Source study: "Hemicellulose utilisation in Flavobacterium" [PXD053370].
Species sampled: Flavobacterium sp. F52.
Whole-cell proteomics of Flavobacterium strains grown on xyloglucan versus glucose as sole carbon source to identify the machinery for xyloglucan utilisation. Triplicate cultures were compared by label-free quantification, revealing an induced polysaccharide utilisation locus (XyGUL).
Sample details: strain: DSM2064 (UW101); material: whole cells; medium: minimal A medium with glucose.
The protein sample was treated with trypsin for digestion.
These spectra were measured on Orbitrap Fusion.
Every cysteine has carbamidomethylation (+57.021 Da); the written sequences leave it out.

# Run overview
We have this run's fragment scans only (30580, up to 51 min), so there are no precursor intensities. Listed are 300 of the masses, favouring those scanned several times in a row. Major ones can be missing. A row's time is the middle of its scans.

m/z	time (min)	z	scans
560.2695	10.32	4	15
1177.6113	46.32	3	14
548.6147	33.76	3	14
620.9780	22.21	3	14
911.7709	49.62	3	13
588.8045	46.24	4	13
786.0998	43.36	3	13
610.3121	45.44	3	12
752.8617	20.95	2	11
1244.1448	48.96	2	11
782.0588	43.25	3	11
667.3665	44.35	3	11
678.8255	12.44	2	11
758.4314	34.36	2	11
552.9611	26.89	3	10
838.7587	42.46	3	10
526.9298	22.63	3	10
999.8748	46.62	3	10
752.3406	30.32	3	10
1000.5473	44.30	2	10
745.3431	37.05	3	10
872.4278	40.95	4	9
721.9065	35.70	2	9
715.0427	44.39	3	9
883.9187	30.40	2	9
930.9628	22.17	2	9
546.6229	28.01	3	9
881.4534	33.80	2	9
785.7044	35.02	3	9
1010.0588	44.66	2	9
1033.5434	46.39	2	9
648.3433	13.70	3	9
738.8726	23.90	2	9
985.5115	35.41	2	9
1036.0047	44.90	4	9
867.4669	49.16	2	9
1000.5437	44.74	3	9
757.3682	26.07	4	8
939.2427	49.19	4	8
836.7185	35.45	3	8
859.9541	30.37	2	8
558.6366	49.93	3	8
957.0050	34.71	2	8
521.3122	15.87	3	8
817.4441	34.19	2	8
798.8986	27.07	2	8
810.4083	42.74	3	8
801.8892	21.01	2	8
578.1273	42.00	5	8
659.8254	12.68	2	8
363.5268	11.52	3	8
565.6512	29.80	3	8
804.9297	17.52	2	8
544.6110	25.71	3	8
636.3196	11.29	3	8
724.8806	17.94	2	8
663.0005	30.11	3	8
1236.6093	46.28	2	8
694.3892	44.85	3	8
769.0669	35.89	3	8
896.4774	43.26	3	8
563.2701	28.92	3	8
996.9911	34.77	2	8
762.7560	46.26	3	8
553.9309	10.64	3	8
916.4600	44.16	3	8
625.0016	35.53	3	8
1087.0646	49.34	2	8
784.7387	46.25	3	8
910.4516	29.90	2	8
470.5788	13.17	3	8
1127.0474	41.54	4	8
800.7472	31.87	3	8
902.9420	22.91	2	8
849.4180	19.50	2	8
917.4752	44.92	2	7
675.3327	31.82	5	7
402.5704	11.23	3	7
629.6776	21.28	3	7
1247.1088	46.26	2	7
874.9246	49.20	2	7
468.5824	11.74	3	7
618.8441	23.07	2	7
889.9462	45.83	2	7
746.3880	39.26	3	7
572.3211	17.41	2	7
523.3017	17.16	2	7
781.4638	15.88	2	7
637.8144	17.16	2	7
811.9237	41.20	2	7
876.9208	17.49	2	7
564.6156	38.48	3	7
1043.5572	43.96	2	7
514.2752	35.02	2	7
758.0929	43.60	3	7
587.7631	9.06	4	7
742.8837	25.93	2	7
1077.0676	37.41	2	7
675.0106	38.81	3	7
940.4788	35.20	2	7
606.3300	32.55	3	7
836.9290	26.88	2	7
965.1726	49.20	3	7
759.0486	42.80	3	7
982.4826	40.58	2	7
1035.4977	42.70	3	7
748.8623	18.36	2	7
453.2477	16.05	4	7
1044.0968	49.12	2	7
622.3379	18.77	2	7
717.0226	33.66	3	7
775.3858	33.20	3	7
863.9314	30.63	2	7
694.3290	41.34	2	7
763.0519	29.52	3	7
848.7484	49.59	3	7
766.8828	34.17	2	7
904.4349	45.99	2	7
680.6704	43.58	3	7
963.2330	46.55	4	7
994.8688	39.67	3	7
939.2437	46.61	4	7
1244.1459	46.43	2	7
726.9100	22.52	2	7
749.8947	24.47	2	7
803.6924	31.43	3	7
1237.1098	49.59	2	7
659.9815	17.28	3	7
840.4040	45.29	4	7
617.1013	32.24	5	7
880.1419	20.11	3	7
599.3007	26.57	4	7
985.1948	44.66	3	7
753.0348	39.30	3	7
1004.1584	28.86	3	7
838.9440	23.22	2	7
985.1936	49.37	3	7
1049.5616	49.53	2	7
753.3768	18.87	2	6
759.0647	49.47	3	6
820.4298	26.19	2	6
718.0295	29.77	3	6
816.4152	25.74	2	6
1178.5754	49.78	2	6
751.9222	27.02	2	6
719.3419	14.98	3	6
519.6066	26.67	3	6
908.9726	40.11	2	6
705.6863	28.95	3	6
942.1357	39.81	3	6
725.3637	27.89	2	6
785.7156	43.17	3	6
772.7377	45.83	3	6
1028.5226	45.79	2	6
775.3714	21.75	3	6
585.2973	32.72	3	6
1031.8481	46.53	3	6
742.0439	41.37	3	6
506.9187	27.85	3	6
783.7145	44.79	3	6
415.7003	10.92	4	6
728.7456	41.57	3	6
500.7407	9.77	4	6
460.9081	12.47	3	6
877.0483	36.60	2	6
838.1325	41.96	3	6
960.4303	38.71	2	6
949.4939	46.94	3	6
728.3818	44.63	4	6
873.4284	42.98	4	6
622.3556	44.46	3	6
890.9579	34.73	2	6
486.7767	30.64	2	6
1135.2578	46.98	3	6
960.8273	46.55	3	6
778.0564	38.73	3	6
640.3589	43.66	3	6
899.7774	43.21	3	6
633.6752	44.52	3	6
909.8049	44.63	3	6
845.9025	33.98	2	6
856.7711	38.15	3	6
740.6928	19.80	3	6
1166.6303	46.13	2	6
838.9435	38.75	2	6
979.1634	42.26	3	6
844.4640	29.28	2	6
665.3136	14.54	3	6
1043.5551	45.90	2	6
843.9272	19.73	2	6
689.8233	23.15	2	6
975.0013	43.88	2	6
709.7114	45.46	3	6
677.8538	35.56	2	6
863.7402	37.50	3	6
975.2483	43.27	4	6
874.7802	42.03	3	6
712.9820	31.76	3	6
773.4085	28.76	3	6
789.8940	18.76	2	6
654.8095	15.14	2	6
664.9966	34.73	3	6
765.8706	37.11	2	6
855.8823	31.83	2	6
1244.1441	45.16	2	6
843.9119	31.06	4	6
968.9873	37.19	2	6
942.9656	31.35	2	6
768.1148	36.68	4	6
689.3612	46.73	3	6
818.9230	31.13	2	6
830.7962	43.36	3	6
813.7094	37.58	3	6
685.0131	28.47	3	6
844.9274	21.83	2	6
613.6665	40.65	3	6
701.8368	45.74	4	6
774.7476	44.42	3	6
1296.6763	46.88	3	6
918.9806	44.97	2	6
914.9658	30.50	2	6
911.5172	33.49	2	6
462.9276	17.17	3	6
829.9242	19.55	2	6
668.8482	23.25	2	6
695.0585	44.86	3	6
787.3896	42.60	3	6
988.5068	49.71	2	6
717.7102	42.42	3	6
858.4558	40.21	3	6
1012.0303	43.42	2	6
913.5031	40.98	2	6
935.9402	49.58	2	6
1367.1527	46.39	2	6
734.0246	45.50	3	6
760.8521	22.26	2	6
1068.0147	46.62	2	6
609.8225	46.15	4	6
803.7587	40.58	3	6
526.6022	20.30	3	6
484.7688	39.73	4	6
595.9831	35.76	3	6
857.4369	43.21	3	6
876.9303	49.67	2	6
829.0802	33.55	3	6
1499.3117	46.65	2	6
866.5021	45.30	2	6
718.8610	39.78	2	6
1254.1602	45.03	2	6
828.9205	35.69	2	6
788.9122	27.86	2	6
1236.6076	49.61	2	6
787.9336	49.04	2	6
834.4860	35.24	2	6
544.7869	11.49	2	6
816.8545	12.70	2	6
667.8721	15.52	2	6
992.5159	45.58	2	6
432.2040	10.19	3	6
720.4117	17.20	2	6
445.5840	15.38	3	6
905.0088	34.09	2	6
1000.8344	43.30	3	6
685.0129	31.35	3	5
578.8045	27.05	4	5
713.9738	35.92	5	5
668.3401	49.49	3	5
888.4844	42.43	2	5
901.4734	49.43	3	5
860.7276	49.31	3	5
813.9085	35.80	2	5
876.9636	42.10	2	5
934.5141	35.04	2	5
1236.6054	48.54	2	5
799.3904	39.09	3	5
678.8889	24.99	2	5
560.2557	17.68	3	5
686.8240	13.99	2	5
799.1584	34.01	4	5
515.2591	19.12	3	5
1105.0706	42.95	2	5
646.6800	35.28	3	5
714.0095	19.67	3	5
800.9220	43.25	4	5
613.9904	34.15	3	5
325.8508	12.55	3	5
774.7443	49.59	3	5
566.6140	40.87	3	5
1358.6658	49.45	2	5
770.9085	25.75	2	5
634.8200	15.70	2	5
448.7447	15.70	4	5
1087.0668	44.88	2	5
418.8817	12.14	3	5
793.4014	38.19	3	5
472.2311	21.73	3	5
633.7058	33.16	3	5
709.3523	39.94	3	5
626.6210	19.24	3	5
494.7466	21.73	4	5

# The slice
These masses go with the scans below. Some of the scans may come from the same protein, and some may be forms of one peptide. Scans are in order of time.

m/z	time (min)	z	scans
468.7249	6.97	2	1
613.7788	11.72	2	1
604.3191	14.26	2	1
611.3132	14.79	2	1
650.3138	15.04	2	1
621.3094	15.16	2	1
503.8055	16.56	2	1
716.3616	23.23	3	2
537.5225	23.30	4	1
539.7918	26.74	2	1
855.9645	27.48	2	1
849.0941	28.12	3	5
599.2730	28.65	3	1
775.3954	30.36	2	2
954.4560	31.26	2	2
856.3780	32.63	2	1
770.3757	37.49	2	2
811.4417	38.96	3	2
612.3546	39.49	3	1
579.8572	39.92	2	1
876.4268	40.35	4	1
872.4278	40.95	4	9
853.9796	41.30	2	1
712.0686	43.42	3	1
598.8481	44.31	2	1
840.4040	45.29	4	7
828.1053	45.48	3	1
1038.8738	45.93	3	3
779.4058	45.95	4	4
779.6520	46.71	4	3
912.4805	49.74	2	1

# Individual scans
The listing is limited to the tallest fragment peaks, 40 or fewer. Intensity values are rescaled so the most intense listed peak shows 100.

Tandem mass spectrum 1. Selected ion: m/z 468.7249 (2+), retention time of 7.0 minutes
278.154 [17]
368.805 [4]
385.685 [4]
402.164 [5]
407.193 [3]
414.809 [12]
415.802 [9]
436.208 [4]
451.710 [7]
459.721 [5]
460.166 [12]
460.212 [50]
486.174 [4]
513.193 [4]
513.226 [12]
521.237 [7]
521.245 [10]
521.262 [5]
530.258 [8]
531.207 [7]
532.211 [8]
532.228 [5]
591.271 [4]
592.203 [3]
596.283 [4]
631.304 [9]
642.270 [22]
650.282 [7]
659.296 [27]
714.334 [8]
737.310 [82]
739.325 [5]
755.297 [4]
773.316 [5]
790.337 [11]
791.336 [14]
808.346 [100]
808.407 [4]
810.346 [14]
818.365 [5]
Assigned peaks: 278.154 [y2 +MK], 407.193 [y3 +E], 521.237 [y4 +N], 650.282 [y5 +E], 737.310 [y6 +S], 808.346 [y7 +A], 530.258 [b5], 659.296 [b6 +E], 790.337 [b7 +M], 513.226 [b5-NH3], 642.270 [b6-NH3], 773.316 [b7-NH3], 631.304 [a6], 459.721 [p-H2O^2], 460.212 [p-NH3^2], 460.166 [internal SENE]
Candidate: KASENEMK
Reliability: 99%

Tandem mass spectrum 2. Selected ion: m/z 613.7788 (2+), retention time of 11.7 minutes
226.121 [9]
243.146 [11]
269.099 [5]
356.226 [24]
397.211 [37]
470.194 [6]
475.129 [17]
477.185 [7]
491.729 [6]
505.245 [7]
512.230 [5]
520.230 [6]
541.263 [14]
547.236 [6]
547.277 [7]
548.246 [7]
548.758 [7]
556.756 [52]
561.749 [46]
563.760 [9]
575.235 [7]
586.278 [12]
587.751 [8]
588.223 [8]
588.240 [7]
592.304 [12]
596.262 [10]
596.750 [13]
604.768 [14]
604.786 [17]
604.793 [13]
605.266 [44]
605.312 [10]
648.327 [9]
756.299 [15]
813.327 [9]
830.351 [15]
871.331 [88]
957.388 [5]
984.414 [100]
Assigned peaks: 397.211 [y3 +YSK], 512.230 [y4 +D], 756.299 [y6 +DE], 871.331 [y7 +D], 984.414 [y8 +I], 556.756 [y9^2 +K], 243.146 [b2 +NK], 356.226 [b3 +I], 586.278 [b5 +DD], 830.351 [b7 +ED], 548.246 [y9-NH3^2], 226.121 [b2-NH3], 813.327 [b7-NH3], 604.768 [p-H2O^2], 605.266 [p-NH3^2], 475.129 [internal DDED]
Candidate: NKIDDEDYSK
Reliability: 99%

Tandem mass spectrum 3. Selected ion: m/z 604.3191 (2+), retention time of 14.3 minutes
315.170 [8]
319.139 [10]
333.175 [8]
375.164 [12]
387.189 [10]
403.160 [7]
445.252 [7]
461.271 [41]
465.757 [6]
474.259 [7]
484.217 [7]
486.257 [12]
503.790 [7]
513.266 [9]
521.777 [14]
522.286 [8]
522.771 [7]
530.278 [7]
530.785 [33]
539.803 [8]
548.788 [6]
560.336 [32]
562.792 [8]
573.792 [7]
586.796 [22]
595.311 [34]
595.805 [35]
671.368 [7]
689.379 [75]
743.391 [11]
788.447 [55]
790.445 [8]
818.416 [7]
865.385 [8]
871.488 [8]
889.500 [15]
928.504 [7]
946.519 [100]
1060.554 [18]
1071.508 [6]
Assigned peaks: 333.175 [y3 +EGK], 461.271 [y4 +K], 560.336 [y5 +V], 689.379 [y6 +E], 788.447 [y7 +V], 889.500 [y8 +T], 445.252 [y8^2], 946.519 [y9 +G], 1060.554 [y10 +N], 530.785 [y10^2], 319.139 [b3 +FNG], 315.170 [y3-H2O], 671.368 [y6-H2O], 871.488 [y8-H2O], 928.504 [y9-H2O], 521.777 [y10-H2O^2], 403.160 [b4-NH3], 595.311 [p-H2O^2], 595.805 [p-NH3^2], 387.189 [internal GTVE], 486.257 [internal EVKE]
Candidate: FNGTVEVKEGK
Reliability: 99%

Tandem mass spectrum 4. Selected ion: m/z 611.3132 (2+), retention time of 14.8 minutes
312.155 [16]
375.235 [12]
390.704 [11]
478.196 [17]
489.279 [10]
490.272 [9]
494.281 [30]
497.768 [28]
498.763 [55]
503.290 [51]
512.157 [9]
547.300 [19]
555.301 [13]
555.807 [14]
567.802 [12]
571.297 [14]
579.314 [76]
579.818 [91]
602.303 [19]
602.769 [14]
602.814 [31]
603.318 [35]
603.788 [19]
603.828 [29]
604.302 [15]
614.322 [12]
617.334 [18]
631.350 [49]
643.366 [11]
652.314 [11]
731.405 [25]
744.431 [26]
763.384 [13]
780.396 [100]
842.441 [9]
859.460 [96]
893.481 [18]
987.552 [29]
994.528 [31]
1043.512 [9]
Assigned peaks: 375.235 [y3 +LSR], 503.290 [y5 +GA], 631.350 [y6 +Q], 744.431 [y7 +I], 859.460 [y8 +D], 987.552 [y9 +K], 494.281 [y9^2], 567.802 [y10^2 +M[Oxidation]], 478.196 [b4], 614.322 [y6-NH3], 842.441 [y8-NH3], 579.314 [p-CH4SO^2], 602.303 [p-H2O^2], 602.814 [p-NH3^2], 579.818 [p-CH4SO^2 13C], 603.318 [p-NH3^2 13C]
Candidate: SM[Oxidation]KDIQGALSR
Reliability: 99%
Probably mixed in: EVTIYQEGRK (2+, m/z 611.82): 489.279 [y4], 617.334 [y5], 780.396 [y6], 893.481 [y7], 994.528 [y8]

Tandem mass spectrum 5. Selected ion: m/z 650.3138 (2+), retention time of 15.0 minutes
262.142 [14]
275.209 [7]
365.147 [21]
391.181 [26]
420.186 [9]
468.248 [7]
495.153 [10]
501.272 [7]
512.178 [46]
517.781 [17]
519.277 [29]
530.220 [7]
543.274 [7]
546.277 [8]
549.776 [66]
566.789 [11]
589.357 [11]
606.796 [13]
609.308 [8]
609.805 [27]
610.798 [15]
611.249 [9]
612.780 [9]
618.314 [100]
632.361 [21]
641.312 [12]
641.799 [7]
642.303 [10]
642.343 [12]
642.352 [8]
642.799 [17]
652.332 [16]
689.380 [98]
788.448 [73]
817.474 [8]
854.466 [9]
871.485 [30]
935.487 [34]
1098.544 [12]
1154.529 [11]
Assigned peaks: 262.142 [y2 +DK], 391.181 [y3 +E], 519.277 [y4 +K], 632.361 [y5 +L], 689.380 [y6 +G], 788.448 [y7 +V], 935.487 [y8 +M[Oxidation]], 468.248 [y8^2], 1098.544 [y9 +Y], 549.776 [y9^2], 606.796 [y10^2 +N], 365.147 [b3 +SNY], 512.178 [b4 +M[Oxidation]], 611.249 [b5 +V], 501.272 [y4-H2O], 871.485 [y8-CH4SO], 517.781 [y9-CH4SO^2], 495.153 [b4-NH3], 618.314 [p-CH4SO^2], 641.312 [p-H2O^2], 641.799 [p-NH3^2], 642.303 [p-NH3^2 13C]
Candidate: SNYM[Oxidation]VGLKEDK
Reliability: 99%

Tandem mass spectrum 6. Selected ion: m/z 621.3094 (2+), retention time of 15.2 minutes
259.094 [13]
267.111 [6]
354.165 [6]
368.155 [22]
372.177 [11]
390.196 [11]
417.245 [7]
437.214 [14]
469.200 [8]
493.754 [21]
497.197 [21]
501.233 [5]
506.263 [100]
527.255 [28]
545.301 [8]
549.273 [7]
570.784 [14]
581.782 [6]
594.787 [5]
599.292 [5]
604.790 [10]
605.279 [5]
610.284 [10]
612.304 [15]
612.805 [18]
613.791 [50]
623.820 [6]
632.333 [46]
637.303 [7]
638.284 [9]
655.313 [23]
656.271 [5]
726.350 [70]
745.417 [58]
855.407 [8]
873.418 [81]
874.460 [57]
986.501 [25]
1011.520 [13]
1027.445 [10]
Assigned peaks: 417.245 [y3 +ELR], 545.301 [y4 +Q], 632.333 [y5 +S], 745.417 [y6 +L], 874.460 [y7 +E], 1011.520 [y8 +H], 506.263 [y8^2], 570.784 [y9^2 +E], 368.155 [b3 +TEH], 497.197 [b4 +E], 610.284 [b5 +L], 469.200 [b8-NH3^2], 612.304 [p-H2O^2], 612.805 [p-H2O^2 13C]
Candidate: TEHELSQELR
Reliability: 99%

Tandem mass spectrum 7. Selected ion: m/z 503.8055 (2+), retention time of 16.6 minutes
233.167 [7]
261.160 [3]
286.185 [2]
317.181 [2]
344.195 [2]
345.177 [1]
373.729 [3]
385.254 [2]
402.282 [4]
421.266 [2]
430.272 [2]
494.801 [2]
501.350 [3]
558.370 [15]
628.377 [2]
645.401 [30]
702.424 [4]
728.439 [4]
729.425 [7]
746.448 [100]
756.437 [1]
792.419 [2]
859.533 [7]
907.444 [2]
Assigned peaks: 402.282 [y3 +VKR], 501.350 [y4 +V], 558.370 [y5 +G], 645.401 [y6 +S], 746.448 [y7 +T], 373.729 [y7^2], 859.533 [y8 +I], 430.272 [y8^2], 261.160 [b2 +FI], 286.185 [y2-NH3], 385.254 [y3-NH3], 628.377 [y6-NH3], 728.439 [y7-H2O], 729.425 [y7-NH3], 421.266 [y8-H2O^2], 344.195 [b3-H2O], 233.167 [a2], 494.801 [p-H2O^2], 345.177 [internal TSGV]
Candidate: FITSGVVKR
Reliability: 99%

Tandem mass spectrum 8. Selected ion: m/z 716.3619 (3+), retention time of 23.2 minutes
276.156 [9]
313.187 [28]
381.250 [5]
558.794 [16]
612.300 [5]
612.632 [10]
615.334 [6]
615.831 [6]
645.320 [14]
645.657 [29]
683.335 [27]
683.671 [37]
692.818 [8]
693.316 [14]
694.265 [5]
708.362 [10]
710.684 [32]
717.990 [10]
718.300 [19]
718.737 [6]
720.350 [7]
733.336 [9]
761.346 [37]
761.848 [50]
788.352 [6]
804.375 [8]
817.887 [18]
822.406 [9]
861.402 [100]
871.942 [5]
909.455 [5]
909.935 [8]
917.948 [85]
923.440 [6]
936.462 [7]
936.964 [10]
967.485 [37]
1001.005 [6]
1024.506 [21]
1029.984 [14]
Assigned peaks: 276.156 [y2 +EK], 733.336 [y6], 804.375 [y7 +A], 692.818 [y12^2], 761.346 [y13^2 +H], 817.887 [y14^2 +I], 861.402 [y15^2 +S], 917.948 [y16^2 +I], 612.300 [y16^3], 967.485 [y17^2 +V], 645.320 [y17^3], 1024.506 [y18^2 +N], 683.335 [y18^3], 313.187 [b3 +VNV], 558.794 [b10^2], 615.334 [b11^2 +I], 822.406 [b15^2], 871.942 [b16^2 +V], 936.462 [b17^2 +E], 710.684 [p-NH3^3], 612.632 [y16^3 13C], 615.831 [b11^2 13C], 645.657 [y17^3 13C], 683.671 [y18^3 13C], 761.848 [y13^2 13C], 936.964 [b17^2 13C]
Candidate: VNVISIHSEHINADNVEEK
Reliability: 99%

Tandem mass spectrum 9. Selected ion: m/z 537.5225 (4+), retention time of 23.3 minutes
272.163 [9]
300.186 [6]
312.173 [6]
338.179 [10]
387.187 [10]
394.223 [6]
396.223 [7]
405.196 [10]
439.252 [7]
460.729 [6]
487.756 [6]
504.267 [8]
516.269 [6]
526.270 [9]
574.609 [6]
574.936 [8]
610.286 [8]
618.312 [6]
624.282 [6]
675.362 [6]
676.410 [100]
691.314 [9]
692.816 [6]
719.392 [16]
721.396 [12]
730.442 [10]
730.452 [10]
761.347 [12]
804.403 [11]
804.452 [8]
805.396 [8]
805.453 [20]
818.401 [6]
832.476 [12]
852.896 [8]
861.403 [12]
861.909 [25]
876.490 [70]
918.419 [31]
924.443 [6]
The same neutral mass as scan 8, at another charge and at about the same time. The peaks in common include scan 8's y12^2, y13^2 and y15^2.
Assigned peaks: 405.196 [y3 +EEK], 504.267 [y4 +V], 618.312 [y5 +N], 918.419 [y8 +NAD], 692.816 [y12^2], 761.347 [y13^2 +H], 861.403 [y15^2 +SI], 574.609 [y15^3], 387.187 [y3-H2O], 852.896 [y15-NH3^2], 832.476 [b8-H2O], 338.179 [internal SIH]
Candidate: VNVISIHSEHINADNVEEK
Reliability: 90%

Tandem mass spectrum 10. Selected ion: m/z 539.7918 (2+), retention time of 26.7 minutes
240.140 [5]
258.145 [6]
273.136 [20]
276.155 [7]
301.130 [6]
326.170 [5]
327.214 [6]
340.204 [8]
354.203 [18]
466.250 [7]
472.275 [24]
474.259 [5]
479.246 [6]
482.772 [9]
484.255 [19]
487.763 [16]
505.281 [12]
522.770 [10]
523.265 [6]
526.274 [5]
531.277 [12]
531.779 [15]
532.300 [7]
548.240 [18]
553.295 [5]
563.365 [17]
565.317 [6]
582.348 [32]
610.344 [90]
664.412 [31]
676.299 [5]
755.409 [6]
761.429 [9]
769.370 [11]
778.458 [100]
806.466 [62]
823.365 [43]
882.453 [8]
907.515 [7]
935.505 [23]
Assigned peaks: 563.365 [y4], 664.412 [y5 +T], 778.458 [y6 +N], 482.772 [y7^2 +W], 301.130 [b2 +NW], 761.429 [y6-NH3], 474.259 [y7-NH3^2], 273.136 [a2], 531.277 [p-NH3^2], 531.779 [p-NH3^2 13C]
Candidate: NWNTFLKR
Reliability: 99%

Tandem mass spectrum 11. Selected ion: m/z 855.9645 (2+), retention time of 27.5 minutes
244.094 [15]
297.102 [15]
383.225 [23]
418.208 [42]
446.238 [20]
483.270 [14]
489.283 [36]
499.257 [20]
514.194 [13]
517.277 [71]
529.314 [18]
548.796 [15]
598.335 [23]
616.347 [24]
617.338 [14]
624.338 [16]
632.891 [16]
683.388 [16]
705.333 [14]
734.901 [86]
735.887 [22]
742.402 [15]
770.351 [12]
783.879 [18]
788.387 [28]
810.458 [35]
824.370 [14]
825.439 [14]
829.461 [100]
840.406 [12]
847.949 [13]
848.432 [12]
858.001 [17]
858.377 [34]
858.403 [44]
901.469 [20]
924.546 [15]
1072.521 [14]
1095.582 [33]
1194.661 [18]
Assigned peaks: 810.458 [y7], 1095.582 [y10 +GDL], 1194.661 [y11 +V], 418.208 [b4], 517.277 [b5 +V], 616.347 [b6 +V], 788.387 [b8 +GD], 901.469 [b9 +L], 499.257 [b5-H2O], 598.335 [b6-H2O], 489.283 [a5], 446.238 [internal FQAV]
Candidate: AFQAVVGDLPQANKPR
Reliability: 90%

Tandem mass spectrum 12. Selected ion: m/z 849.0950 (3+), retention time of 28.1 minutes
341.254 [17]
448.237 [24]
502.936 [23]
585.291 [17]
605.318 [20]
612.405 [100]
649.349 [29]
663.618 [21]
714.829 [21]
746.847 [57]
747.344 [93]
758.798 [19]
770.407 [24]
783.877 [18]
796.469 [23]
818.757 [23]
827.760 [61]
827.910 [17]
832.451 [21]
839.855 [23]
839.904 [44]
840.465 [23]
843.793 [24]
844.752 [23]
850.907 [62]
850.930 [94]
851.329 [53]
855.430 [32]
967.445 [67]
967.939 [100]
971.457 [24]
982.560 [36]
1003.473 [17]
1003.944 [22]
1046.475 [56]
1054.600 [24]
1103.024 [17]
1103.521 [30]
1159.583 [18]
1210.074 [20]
Assigned peaks: 448.237 [y4], 585.291 [y5 +H], 855.430 [y8 +GVN], 746.847 [y13^2], 967.445 [y18^2], 1046.475 [y20^2 +SA], 1103.024 [y21^2 +I], 1159.583 [y22^2 +I], 341.254 [b3 +KVI], 612.405 [b6 +ISA], 982.560 [b10], 649.349 [b13^2 +APM[Oxidation]], 827.760 [p-CH4SO^3], 747.344 [y13^2 13C], 967.939 [y18^2 13C], 1103.521 [y21^2 13C]
Candidate: KVIISAPSADAPM[Oxidation]FVM[Oxidation]GVNHETAK
Reliability: 90%

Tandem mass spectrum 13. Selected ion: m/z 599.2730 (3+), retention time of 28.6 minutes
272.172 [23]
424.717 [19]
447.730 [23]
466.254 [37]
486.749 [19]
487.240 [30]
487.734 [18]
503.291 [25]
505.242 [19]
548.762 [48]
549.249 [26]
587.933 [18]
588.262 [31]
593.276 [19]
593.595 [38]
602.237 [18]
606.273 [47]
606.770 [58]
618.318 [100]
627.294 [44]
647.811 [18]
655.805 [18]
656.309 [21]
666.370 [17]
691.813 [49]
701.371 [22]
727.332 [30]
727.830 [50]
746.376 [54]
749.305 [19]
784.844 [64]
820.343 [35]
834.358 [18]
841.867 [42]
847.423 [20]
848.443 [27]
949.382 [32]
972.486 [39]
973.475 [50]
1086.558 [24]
Assigned peaks: 701.371 [y5], 627.294 [y10^2], 691.813 [y11^2 +E], 727.332 [y12^2 +A], 784.844 [y13^2 +D], 841.867 [y14^2 +N], 593.276 [p-H2O^3], 593.595 [p-NH3^3], 727.830 [y12^2 13C]
Candidate: LNDAEGGHDWFHIER
Reliability: 90%

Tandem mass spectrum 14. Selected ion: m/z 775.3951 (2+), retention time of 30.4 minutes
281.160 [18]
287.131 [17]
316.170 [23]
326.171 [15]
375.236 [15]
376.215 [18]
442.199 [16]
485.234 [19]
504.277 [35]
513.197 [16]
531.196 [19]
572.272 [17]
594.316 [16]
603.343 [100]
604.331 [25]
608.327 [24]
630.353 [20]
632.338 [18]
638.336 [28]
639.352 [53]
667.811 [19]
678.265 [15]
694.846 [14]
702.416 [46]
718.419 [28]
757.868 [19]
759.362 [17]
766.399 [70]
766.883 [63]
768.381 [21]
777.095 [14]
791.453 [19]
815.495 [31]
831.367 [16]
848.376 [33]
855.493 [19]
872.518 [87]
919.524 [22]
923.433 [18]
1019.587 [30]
Assigned peaks: 376.215 [y3 +TQK], 504.277 [y4 +Q], 603.343 [y5 +V], 702.416 [y6 +V], 815.495 [y7 +L], 872.518 [y8 +G], 1019.587 [y9 +F], 531.196 [b5], 678.265 [b6 +F], 848.376 [b8 +GL], 855.493 [y8-NH3], 513.197 [b5-H2O], 766.399 [p-H2O^2], 766.883 [p-NH3^2]
Candidate: AEDNTFGLVVQTQK
Reliability: 99%

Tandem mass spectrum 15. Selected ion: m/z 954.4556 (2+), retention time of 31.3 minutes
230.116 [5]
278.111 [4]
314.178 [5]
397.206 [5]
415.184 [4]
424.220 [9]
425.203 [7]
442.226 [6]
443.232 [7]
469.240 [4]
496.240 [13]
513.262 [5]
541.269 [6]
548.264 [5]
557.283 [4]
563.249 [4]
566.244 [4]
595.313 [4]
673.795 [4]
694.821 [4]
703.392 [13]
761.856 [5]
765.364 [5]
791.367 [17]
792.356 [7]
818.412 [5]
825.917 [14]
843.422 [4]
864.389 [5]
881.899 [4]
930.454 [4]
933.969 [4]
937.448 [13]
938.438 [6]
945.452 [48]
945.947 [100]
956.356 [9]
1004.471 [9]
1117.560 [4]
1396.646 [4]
Assigned peaks: 703.392 [y5], 818.412 [y6 +D], 1004.471 [y8 +GE], 1117.560 [y9 +L], 825.917 [y14^2], 442.226 [b4], 513.262 [b5 +A], 791.367 [b7 +YD], 424.220 [b4-H2O], 425.203 [b4-NH3], 496.240 [b5-NH3], 230.116 [a2], 945.452 [p-H2O^2], 945.947 [p-NH3^2], 557.283 [internal WNQK]
Candidate: QEALAYDLGEDWNQKK
Reliability: 90%

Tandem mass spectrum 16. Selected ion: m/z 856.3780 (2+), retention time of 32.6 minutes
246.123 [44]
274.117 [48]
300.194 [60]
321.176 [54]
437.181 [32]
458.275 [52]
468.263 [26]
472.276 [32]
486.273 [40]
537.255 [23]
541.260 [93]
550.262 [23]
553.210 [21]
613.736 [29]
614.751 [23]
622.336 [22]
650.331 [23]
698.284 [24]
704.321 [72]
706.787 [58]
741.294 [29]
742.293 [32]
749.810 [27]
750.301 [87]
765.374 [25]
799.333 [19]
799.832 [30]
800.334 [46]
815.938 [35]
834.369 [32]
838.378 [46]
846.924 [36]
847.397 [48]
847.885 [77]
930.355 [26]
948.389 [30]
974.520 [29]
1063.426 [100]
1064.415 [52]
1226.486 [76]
Assigned peaks: 321.176 [y3 +SSK], 541.260 [y5 +GY], 704.321 [y6 +Y], 948.389 [y8 +N[Deamidated]E], 1063.426 [y9 +D], 1226.486 [y10 +Y], 613.736 [y10^2], 706.787 [y11^2 +W], 750.301 [y12^2 +S], 799.832 [y13^2 +V], 300.194 [b3 +LVS], 486.273 [b4 +W], 698.284 [y11-NH3^2], 741.294 [y12-H2O^2], 468.263 [b4-H2O], 458.275 [a4], 246.123 [internal SW-CO], 274.117 [internal SW], 437.181 [internal SWY], 800.334 [y13^2 13C]
Candidate: LVSWYDN[Deamidated]EYGYSSK
Reliability: 99%

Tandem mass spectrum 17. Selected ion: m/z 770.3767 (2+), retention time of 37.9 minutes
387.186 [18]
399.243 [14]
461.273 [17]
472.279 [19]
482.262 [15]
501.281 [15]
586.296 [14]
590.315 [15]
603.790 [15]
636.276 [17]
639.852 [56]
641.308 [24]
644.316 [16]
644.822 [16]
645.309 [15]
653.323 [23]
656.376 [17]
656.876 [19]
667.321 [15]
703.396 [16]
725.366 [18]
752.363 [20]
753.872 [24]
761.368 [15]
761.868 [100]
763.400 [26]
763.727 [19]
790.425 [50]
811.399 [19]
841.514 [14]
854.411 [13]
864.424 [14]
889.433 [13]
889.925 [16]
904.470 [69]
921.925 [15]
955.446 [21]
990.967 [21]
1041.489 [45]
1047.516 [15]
Assigned peaks: 461.273 [y4], 590.315 [y5 +E], 703.396 [y6 +L], 790.425 [y7 +S], 904.470 [y8 +N], 653.323 [y11^2 +TNW], 636.276 [b5], 644.316 [y11-H2O^2], 761.368 [p-H2O^2], 761.868 [p-NH3^2], 644.822 [y11-H2O^2 13C]
Candidate: FSTNWNSLENSLK
Reliability: 99%

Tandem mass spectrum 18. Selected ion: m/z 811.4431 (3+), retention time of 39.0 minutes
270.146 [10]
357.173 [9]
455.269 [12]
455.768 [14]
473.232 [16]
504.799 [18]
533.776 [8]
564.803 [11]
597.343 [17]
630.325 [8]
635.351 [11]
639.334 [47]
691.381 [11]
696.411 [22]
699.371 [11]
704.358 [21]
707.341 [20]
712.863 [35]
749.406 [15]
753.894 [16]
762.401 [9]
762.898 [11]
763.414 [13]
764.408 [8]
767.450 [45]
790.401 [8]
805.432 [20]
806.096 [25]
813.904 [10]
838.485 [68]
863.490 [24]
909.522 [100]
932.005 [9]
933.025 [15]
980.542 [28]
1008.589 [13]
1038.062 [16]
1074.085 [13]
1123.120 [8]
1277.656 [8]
Assigned peaks: 597.343 [y5], 696.411 [y6 +V], 767.450 [y7 +A], 838.485 [y8 +A], 909.522 [y9 +A], 455.269 [y9^2], 1008.589 [y10 +V], 504.799 [y10^2], 635.351 [y12^2 +NF], 863.490 [y16^2], 980.542 [y18^2 +PH], 473.232 [b5], 707.341 [b7 +PH], 1277.656 [b12], 639.334 [b12^2], 712.863 [b13^2 +F], 762.401 [b14^2 +V], 270.146 [b3-H2O], 630.325 [b12-H2O^2], 704.358 [b13-NH3^2], 753.894 [b14-NH3^2], 805.432 [p-H2O^3], 455.768 [y9^2 13C], 762.898 [b14^2 13C]
Candidate: STVANPHPIFVNFVAAAVNAHKK
Reliability: 99%

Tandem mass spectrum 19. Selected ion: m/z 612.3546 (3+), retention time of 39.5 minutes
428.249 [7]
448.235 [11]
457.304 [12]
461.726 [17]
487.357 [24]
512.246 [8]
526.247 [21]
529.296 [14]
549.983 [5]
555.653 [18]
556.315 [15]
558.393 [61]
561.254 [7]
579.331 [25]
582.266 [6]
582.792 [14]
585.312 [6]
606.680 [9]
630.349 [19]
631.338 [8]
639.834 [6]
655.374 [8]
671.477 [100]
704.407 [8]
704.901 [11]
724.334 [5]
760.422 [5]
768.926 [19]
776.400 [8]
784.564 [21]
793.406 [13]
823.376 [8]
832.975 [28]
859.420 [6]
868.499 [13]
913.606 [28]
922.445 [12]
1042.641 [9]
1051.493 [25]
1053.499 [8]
Assigned peaks: 487.357 [y4], 558.393 [y5 +A], 671.477 [y6 +L], 784.564 [y7 +I], 913.606 [y8 +E], 457.304 [y8^2], 1042.641 [y9 +E], 704.407 [y12^2 +TTY], 768.926 [y13^2 +E], 832.975 [y14^2 +K], 555.653 [y14^3], 868.499 [y15^2 +A], 579.331 [y15^3], 428.249 [b4], 529.296 [b5 +T], 630.349 [b6 +T], 793.406 [b7 +Y], 922.445 [b8 +E], 461.726 [b8^2], 1051.493 [b9 +E], 526.247 [b9^2], 582.792 [b10^2 +I], 760.422 [y13-NH3^2], 606.680 [p-NH3^3]
Candidate: VAKETTYEEILAVLKK
Reliability: 99%

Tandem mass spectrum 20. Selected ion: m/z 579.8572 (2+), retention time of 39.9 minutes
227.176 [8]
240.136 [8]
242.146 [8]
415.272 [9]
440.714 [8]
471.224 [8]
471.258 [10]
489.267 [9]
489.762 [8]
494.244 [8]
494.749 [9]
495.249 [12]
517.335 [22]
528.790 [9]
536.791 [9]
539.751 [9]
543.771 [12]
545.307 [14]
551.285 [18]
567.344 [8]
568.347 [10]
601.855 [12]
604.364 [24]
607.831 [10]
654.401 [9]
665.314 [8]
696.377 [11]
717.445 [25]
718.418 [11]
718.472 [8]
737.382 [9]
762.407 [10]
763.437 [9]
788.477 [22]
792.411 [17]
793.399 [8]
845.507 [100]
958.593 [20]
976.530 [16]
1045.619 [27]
Assigned peaks: 517.335 [y5], 604.364 [y6 +S], 717.445 [y7 +L], 788.477 [y8 +A], 845.507 [y9 +G], 958.593 [y10 +I], 1045.619 [y11 +S]
Candidate: ISIGALSLGISK
Reliability: 99%

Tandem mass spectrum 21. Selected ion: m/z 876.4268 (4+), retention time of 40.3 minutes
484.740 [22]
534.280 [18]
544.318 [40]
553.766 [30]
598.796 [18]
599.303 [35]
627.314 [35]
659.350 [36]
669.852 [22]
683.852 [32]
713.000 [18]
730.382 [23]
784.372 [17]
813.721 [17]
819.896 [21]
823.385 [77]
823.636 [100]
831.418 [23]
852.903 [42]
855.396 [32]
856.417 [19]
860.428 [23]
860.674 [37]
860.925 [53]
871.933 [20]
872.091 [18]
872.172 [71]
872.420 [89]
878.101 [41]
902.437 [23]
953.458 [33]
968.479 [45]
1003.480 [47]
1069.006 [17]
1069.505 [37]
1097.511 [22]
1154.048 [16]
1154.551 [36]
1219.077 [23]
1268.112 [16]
Assigned peaks: 544.318 [y5], 659.350 [y6 +D], 730.382 [y7 +A], 831.418 [y8 +T], 553.766 [y10^2 +QM[Oxidation]], 784.372 [y15^2], 852.903 [y16^2 +H], 902.437 [y17^2 +V], 1003.480 [y19^2 +TT], 1069.006 [y20^2 +M], 713.000 [y20^3], 1154.048 [y22^2 +GL], 1268.112 [y24^2 +VE], 1097.511 [y30^3], 823.385 [y30^4], 855.396 [b7], 968.479 [b8 +I], 484.740 [b8^2], 534.280 [b9^2 +V], 598.796 [b10^2 +E], 627.314 [b11^2 +G], 683.852 [b12^2 +L], 860.428 [p-CH4SO^4], 871.933 [p-H2O^4], 872.172 [p-NH3^4], 823.636 [y30^4 13C], 860.674 [p-CH4SO^4 13C], 860.925 [p-CH4SO^4 13C2], 872.420 [p-NH3^4 13C], 1069.505 [y20^2 13C], 1154.551 [y22^2 13C]
Candidate: VIHDNFEIVEGLMTTVHATTSTQM[Oxidation]TADGPSRK
Reliability: 99%

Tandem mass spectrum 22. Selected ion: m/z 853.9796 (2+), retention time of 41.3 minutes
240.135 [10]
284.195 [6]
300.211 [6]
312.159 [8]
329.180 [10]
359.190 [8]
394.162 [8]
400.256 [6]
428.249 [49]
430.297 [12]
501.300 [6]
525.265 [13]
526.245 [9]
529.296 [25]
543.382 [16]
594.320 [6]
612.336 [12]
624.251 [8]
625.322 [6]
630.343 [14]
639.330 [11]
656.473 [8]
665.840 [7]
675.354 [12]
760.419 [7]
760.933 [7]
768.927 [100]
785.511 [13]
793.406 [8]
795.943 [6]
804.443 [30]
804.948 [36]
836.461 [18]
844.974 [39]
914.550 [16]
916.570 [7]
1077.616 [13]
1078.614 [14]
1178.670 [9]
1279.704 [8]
Compared with scan 19, the neutral mass is about 128.10 Da lighter. The peaks in common include that scan's b4, b5, b6, b7 and b9^2. Shifted by that mass: scan 19's y5 to 430.297 (y4 here), y6 to 543.382 (y5 here), y7 to 656.473 (y6 here), y8 to 785.511 (y7 here), y9 to 914.550 (y8 here).
Assigned peaks: 430.297 [y4], 543.382 [y5 +L], 656.473 [y6 +I], 785.511 [y7 +E], 914.550 [y8 +E], 1077.616 [y9 +Y], 1178.670 [y10 +T], 1279.704 [y11 +T], 768.927 [y13^2 +KE], 804.443 [y14^2 +A], 428.249 [b4], 529.296 [b5 +T], 630.343 [b6 +T], 793.406 [b7 +Y], 526.245 [b9^2 +EE], 639.330 [b11^2 +IL], 760.419 [y13-NH3^2], 612.336 [b6-H2O], 665.840 [b12-H2O^2], 400.256 [a4], 501.300 [a5], 844.974 [p-H2O^2], 284.195 [internal LAV], 329.180 [internal AKE], 359.190 [internal KET], 394.162 [internal TYE], 804.948 [y14^2 13C], 1078.614 [y9 13C]
Candidate: VAKETTYEEILAVLK
Reliability: 99%

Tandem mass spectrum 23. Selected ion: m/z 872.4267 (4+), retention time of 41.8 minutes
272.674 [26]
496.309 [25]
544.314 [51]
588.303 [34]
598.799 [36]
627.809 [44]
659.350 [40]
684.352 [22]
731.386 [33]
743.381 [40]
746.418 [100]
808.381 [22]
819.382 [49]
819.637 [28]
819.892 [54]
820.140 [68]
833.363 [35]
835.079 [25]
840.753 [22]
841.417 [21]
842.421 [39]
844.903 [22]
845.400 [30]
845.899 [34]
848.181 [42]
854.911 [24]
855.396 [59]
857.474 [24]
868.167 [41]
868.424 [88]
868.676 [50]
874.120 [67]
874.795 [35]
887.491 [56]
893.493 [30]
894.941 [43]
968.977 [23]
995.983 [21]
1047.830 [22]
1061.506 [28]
Compared with scan 21, the neutral mass is about 16.00 Da lighter. Recurring here: scan 21's b7, b10^2, y5 and y6. Shifted by that mass, divided by the ion's charge: that scan's y16^2 to 844.903.
Assigned peaks: 544.314 [y5], 659.350 [y6 +D], 844.903 [y16^2], 855.396 [b7], 598.799 [b10^2 +IVE], 842.421 [b23^3], 841.417 [b15-H2O^2], 868.167 [p-NH3^4], 845.400 [y16^2 13C], 845.899 [y16^2 13C2], 868.424 [p-NH3^4 13C], 868.676 [p-NH3^4 13C2]
Candidate: VIHDNFEIVEGLMTTVHATTSTQMTADGPSRK
Reliability: 60%

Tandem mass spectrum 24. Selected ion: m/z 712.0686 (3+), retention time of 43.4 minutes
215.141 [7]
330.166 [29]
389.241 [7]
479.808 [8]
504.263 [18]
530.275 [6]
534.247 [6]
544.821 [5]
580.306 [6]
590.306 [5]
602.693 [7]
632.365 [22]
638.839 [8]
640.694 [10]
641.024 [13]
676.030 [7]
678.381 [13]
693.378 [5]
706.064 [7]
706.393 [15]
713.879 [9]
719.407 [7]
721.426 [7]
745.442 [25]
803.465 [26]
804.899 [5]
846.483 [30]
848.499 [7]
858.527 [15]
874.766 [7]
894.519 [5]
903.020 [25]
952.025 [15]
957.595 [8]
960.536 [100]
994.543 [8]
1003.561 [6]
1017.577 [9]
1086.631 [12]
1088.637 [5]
Assigned peaks: 389.241 [y3 +LEK], 504.263 [y4 +D], 632.365 [y5 +K], 745.442 [y6 +I], 858.527 [y7 +L], 957.595 [y8 +V], 1086.631 [y9 +E], 721.426 [y12^2 +NKI], 846.483 [y14^2 +SY], 903.020 [y15^2 +L], 960.536 [y16^2 +D], 640.694 [y16^3], 678.381 [y17^3 +L], 215.141 [b2 +TL], 330.166 [b3 +D], 530.275 [b5 +LS], 638.839 [b11^2], 994.543 [b17^2], 894.519 [y15-NH3^2], 952.025 [y16-NH3^2], 580.306 [b10-H2O^2], 706.064 [p-H2O^3], 706.393 [p-NH3^3], 641.024 [y16^3 13C]
Candidate: TLDLSYNKIEVLIKDLEK
Reliability: 99%

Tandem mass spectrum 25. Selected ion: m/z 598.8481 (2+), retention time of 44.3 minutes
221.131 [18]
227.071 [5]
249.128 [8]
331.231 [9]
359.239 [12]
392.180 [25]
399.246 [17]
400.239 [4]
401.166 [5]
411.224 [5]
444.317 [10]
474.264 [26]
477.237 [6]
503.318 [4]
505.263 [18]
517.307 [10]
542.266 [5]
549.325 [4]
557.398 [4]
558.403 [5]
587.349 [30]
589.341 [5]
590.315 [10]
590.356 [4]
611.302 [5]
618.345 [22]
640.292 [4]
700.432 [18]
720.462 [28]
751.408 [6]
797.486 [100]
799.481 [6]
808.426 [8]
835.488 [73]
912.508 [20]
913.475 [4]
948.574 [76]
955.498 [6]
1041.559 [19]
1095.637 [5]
Assigned peaks: 331.231 [y3 +LAK], 444.317 [y4 +L], 557.398 [y5 +I], 720.462 [y6 +Y], 835.488 [y7 +D], 948.574 [y8 +L], 1095.637 [y9 +F], 249.128 [b2 +TF], 477.237 [b4 +LD], 640.292 [b5 +Y], 221.131 [a2], 392.180 [internal LDY], 503.318 [internal YILL], 505.263 [internal LDYI]
Candidate: TFLDYILLAK
Reliability: 99%

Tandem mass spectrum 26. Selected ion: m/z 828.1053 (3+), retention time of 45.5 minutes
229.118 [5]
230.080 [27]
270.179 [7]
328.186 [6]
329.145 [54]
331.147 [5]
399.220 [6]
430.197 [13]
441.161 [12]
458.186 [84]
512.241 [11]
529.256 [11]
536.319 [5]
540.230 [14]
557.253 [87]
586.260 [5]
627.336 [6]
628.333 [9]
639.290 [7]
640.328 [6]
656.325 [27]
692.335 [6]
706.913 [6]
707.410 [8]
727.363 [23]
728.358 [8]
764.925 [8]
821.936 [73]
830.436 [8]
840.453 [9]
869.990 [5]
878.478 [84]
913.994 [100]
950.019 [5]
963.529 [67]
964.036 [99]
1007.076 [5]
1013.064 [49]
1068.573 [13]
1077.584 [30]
Assigned peaks: 536.319 [y9^2], 706.913 [y12^2 +LLD], 821.936 [y14^2 +N[Deamidated]D], 878.478 [y15^2 +I], 913.994 [y16^2 +A], 963.529 [y17^2 +V], 1013.064 [y18^2 +V], 1077.584 [y19^2 +E], 230.080 [b2 +DN], 329.145 [b3 +V], 458.186 [b4 +E], 557.253 [b5 +V], 656.325 [b6 +V], 727.363 [b7 +A], 840.453 [b8 +I], 1068.573 [y19-H2O^2], 441.161 [b4-NH3], 540.230 [b5-NH3], 639.290 [b6-NH3], 529.256 [a5], 628.333 [a6], 229.118 [internal VE], 270.179 [internal VVA], 328.186 [internal VEV], 399.220 [internal EVVA], 707.410 [y12^2 13C], 964.036 [y17^2 13C]
Candidate: DNVEVVAIN[Deamidated]DLLDVDHLAYLLK
Reliability: 75%

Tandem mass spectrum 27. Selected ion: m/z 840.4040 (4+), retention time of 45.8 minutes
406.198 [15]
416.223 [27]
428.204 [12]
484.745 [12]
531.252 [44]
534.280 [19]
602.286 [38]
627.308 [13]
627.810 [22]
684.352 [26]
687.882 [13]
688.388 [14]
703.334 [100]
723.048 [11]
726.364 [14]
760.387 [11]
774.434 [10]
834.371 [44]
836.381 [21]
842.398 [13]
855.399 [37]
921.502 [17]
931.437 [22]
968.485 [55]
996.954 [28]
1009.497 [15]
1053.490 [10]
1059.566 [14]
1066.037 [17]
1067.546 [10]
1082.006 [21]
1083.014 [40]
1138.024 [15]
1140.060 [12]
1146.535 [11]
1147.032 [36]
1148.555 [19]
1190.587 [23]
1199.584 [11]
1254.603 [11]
Against scan 21, the neutral mass is about 144.09 Da lighter. Shared peaks include scan 21's b7, b8, b8^2, b9^2 and b11^2. Shifted by that mass, divided by the ion's charge: scan 21's y19^2 to 931.437 (y18^2 here), y20^2 to 996.954 (y19^2 here), y22^2 to 1082.006 (y21^2 here).
Assigned peaks: 416.223 [y4], 531.252 [y5 +D], 602.286 [y6 +A], 703.334 [y7 +T], 834.371 [y8 +M], 931.437 [y18^2], 996.954 [y19^2 +M], 1053.490 [y20^2 +L], 1082.006 [y21^2 +G], 1146.535 [y22^2 +E], 726.364 [b6], 855.399 [b7 +E], 428.204 [b7^2], 968.485 [b8 +I], 484.745 [b8^2], 1067.546 [b9 +V], 534.280 [b9^2], 627.308 [b11^2 +EG], 1148.555 [b21^2], 1138.024 [y22-NH3^2], 1140.060 [b21-NH3^2], 1190.587 [b22-NH3^2], 1254.603 [b23-NH3^2]
Candidate: VIHDNFEIVEGLMTTVHATTSTQMTADGPSR
Reliability: 90%

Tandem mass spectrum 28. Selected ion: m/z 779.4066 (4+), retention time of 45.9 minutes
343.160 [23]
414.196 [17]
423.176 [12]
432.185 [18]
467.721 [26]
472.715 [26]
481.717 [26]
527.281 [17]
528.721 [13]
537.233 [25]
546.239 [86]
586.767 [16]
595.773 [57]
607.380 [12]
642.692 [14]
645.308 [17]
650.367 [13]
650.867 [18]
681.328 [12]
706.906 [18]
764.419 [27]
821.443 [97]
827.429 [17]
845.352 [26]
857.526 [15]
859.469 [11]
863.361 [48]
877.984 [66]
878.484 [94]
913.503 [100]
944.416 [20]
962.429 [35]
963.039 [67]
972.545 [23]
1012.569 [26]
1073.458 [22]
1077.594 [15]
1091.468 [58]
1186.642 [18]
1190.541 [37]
Assigned peaks: 607.380 [y5], 857.526 [y7 +HL], 972.545 [y8 +D], 1186.642 [y10 +DV], 650.367 [y11^2 +L], 706.906 [y12^2 +L], 764.419 [y13^2 +D], 821.443 [y14^2 +N], 877.984 [y15^2 +I], 913.503 [y16^2 +A], 963.039 [y17^2 +V], 1012.569 [y18^2 +V], 863.361 [b7], 432.185 [b7^2], 962.429 [b8 +V], 481.717 [b8^2], 1091.468 [b9 +E], 546.239 [b9^2], 1190.541 [b10 +V], 595.773 [b10^2], 645.308 [b11^2 +V], 845.352 [b7-H2O], 423.176 [b7-H2O^2], 944.416 [b8-H2O], 472.715 [b8-H2O^2], 1073.458 [b9-H2O], 537.233 [b9-H2O^2], 586.767 [b10-H2O^2], 343.160 [internal NVE], 414.196 [internal AIND], 650.867 [y11^2 13C], 878.484 [y15^2 13C]
Candidate: ESFNRDNVEVVAINDLLDVDHLAYLLK
Reliability: 99%

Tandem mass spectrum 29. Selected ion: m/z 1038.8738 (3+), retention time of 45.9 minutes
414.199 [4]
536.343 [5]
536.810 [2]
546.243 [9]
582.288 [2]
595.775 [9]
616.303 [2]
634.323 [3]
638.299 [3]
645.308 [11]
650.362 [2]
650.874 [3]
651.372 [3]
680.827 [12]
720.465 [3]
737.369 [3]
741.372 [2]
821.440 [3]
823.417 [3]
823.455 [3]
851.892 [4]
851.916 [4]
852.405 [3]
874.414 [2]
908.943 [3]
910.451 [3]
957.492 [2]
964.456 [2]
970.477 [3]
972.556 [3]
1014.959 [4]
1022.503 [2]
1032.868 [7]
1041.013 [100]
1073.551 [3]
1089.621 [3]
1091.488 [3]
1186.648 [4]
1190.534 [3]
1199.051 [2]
The same neutral mass as scan 28, at another charge and at about the same time. The peaks in common include scan 28's b9^2, b10, b10^2, b11^2, y8, y10, y11^2 and y14^2.
Assigned peaks: 536.343 [y4], 720.465 [y6 +LA], 972.556 [y8 +DH], 1186.648 [y10 +DV], 650.362 [y11^2 +L], 821.440 [y14^2 +NDL], 1091.488 [b9], 546.243 [b9^2], 1190.534 [b10 +V], 595.775 [b10^2], 645.308 [b11^2 +V], 680.827 [b12^2 +A], 737.369 [b13^2 +I], 851.916 [b15^2 +ND], 1022.503 [b18^2 +LLD], 1032.868 [p-H2O^3], 414.199 [internal AIND]
Candidate: ESFNRDNVEVVAINDLLDVDHLAYLLK
Reliability: 90%

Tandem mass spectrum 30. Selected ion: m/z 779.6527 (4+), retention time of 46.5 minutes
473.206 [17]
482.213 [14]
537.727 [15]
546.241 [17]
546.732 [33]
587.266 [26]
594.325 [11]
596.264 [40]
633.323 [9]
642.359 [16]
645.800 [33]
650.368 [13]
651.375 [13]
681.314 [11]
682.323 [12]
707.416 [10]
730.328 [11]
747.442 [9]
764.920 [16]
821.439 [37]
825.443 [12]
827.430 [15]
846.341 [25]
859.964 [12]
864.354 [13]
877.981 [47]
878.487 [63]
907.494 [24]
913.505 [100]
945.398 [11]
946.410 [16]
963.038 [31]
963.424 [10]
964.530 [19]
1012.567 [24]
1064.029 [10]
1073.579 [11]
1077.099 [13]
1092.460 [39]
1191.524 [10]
Assigned peaks: 650.368 [y11^2], 821.439 [y14^2 +NDL], 877.981 [y15^2 +I], 913.505 [y16^2 +A], 963.038 [y17^2 +V], 642.359 [y17^3], 1012.567 [y18^2 +V], 1077.099 [y19^2 +E], 864.354 [b7], 963.424 [b8 +V], 482.213 [b8^2], 1092.460 [b9 +E], 546.732 [b9^2], 1191.524 [b10 +V], 596.264 [b10^2], 645.800 [b11^2 +V], 681.314 [b12^2 +A], 846.341 [b7-H2O], 945.398 [b8-H2O], 473.206 [b8-H2O^2], 537.727 [b9-H2O^2], 587.266 [b10-H2O^2], 1064.029 [b19-NH3^2], 878.487 [y15^2 13C]
Candidate: ESFNRDN[Deamidated]VEVVAINDLLDVDHLAYLLK
Reliability: 45%
Other possibilities: ESFN[Deamidated]RDNVEVVAINDLLDVDHLAYLLK (40%)

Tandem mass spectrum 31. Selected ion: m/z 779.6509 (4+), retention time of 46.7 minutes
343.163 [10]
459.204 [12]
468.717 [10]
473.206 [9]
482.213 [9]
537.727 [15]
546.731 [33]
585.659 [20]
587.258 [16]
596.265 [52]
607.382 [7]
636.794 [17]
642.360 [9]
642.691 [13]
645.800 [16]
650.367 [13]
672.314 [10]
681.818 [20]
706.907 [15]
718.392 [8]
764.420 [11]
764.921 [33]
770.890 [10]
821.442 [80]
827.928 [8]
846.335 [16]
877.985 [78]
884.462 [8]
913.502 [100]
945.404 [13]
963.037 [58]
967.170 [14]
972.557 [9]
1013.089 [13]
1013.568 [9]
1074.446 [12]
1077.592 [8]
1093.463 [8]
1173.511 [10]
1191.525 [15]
Assigned peaks: 607.382 [y5], 972.557 [y8 +DHL], 650.367 [y11^2 +LDV], 706.907 [y12^2 +L], 764.420 [y13^2 +D], 821.442 [y14^2 +N], 877.985 [y15^2 +I], 585.659 [y15^3], 913.502 [y16^2 +A], 963.037 [y17^2 +V], 642.360 [y17^3], 718.392 [y19^3 +EV], 967.170 [y25^3], 482.213 [b8^2], 546.731 [b9^2 +E], 1191.525 [b10 +V], 596.265 [b10^2], 645.800 [b11^2 +V], 846.335 [b7-H2O], 945.404 [b8-H2O], 473.206 [b8-H2O^2], 1074.446 [b9-H2O], 537.727 [b9-H2O^2], 1173.511 [b10-H2O], 587.258 [b10-H2O^2], 636.794 [b11-H2O^2], 672.314 [b12-H2O^2], 642.691 [y17^3 13C]
Candidate: ESFN[Deamidated]RDNVEVVAINDLLDVDHLAYLLK
Reliability: 45%
Other possibilities: ESFNRDN[Deamidated]VEVVAINDLLDVDHLAYLLK (40%)

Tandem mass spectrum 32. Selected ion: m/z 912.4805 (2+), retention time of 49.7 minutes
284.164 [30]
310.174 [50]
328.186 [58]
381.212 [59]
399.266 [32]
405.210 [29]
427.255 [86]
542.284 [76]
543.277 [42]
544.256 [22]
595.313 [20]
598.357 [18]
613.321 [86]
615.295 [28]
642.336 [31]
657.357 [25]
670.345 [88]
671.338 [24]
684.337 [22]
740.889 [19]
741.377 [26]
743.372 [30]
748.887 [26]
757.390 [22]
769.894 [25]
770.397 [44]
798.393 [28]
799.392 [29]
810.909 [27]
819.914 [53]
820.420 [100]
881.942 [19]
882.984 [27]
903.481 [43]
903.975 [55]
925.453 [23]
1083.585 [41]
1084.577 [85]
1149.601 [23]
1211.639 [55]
Assigned peaks: 743.372 [y6], 1083.585 [y10], 1211.639 [y12 +GA], 748.887 [y15^2 +VDA], 328.186 [b3 +[Delta:H(2)C(2)]-TSI], 427.255 [b4 +V], 542.284 [b5 +D], 613.321 [b6 +A], 670.345 [b7 +G], 741.377 [b8 +A], 798.393 [b9 +G], 310.174 [b3-H2O], 595.313 [b6-H2O], 903.481 [p-H2O^2], 903.975 [p-NH3^2], 799.392 [b9 13C]
Candidate: [Delta:H(2)C(2)]-TSIVDAGAGIGLNSTFFK
Reliability: 40%

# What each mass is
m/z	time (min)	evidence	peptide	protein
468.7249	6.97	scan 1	KASENEMK	gapA
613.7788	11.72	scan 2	NKIDDEDYSK	-
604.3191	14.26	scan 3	FNGTVEVKEGK	gapA
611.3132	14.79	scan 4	SM[Oxidation]KDIQGALSR	-
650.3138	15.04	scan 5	SNYM[Oxidation]VGLKEDK	-
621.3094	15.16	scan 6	TEHELSQELR	pyrG
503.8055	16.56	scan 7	FITSGVVKR	rplI
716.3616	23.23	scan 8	VNVISIHSEHINADNVEEK	pyrG
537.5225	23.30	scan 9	VNVISIHSEHINADNVEEK	pyrG
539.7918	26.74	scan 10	NWNTFLKR	pyrG
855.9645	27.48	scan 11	AFQAVVGDLPQANKPR	-
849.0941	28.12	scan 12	KVIISAPSADAPM[Oxidation]FVM[Oxidation]GVNHETAK	gapA
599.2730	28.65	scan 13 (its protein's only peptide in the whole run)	LNDAEGGHDWFHIER	Hydrolase (A0AAC9D1L4) (rests on one peptide)
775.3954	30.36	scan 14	AEDNTFGLVVQTQK	-
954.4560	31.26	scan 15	QEALAYDLGEDWNQKK	HTH_19 domain containing protein (A0A444W190)
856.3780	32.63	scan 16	LVSWYDN[Deamidated]EYGYSSK	gapA
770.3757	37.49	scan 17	FSTNWNSLENSLK	-
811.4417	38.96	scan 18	STVANPHPIFVNFVAAAVNAHKK	pyrG
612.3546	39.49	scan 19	VAKETTYEEILAVLKK	gapA
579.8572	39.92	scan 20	ISIGALSLGISK	-
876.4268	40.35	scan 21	VIHDNFEIVEGLMTTVHATTSTQM[Oxidation]TADGPSRK	gapA
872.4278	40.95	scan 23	VIHDNFEIVEGLMTTVHATTSTQMTADGPSRK (uncertain)	gapA, if the peptide is right
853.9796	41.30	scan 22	VAKETTYEEILAVLK	gapA
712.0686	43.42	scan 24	TLDLSYNKIEVLIKDLEK	-
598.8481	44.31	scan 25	TFLDYILLAK	-
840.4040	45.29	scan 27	VIHDNFEIVEGLMTTVHATTSTQMTADGPSR	gapA
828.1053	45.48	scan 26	DNVEVVAIN[Deamidated]DLLDVDHLAYLLK (uncertain)	gapA, if the peptide is right
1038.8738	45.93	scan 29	ESFNRDNVEVVAINDLLDVDHLAYLLK	gapA
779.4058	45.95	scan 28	ESFNRDNVEVVAINDLLDVDHLAYLLK	gapA
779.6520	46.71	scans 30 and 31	ESFNRDN[Deamidated]VEVVAINDLLDVDHLAYLLK (site uncertain)	gapA
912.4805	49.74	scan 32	[Delta:H(2)C(2)]-TSIVDAGAGIGLNSTFFK (only a guess)	gapA, if the peptide is right

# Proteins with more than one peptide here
- Scans 1, 3, 12, 16, 19, 21, 22, 27, 28, 29, 30 and 31: 9 peptides of Glyceraldehyde-3-phosphate dehydrogenase (gapA, A0A1G5HCQ8, Flavobacterium anhuiense). These scans cover residues 21-47, 55-65, 117-140, 162-193, 248-270 and 309-322 of its 334 residues. Scans 23, 26 and 32 may belong here too.
- Scans 6, 8, 9, 10 and 18: 4 peptides of CTP synthase (pyrG, A0A444VUG9, Flavobacterium anhuiense). These scans cover residues 215-224, 279-286, 327-345 and 515-537 of its 537 residues.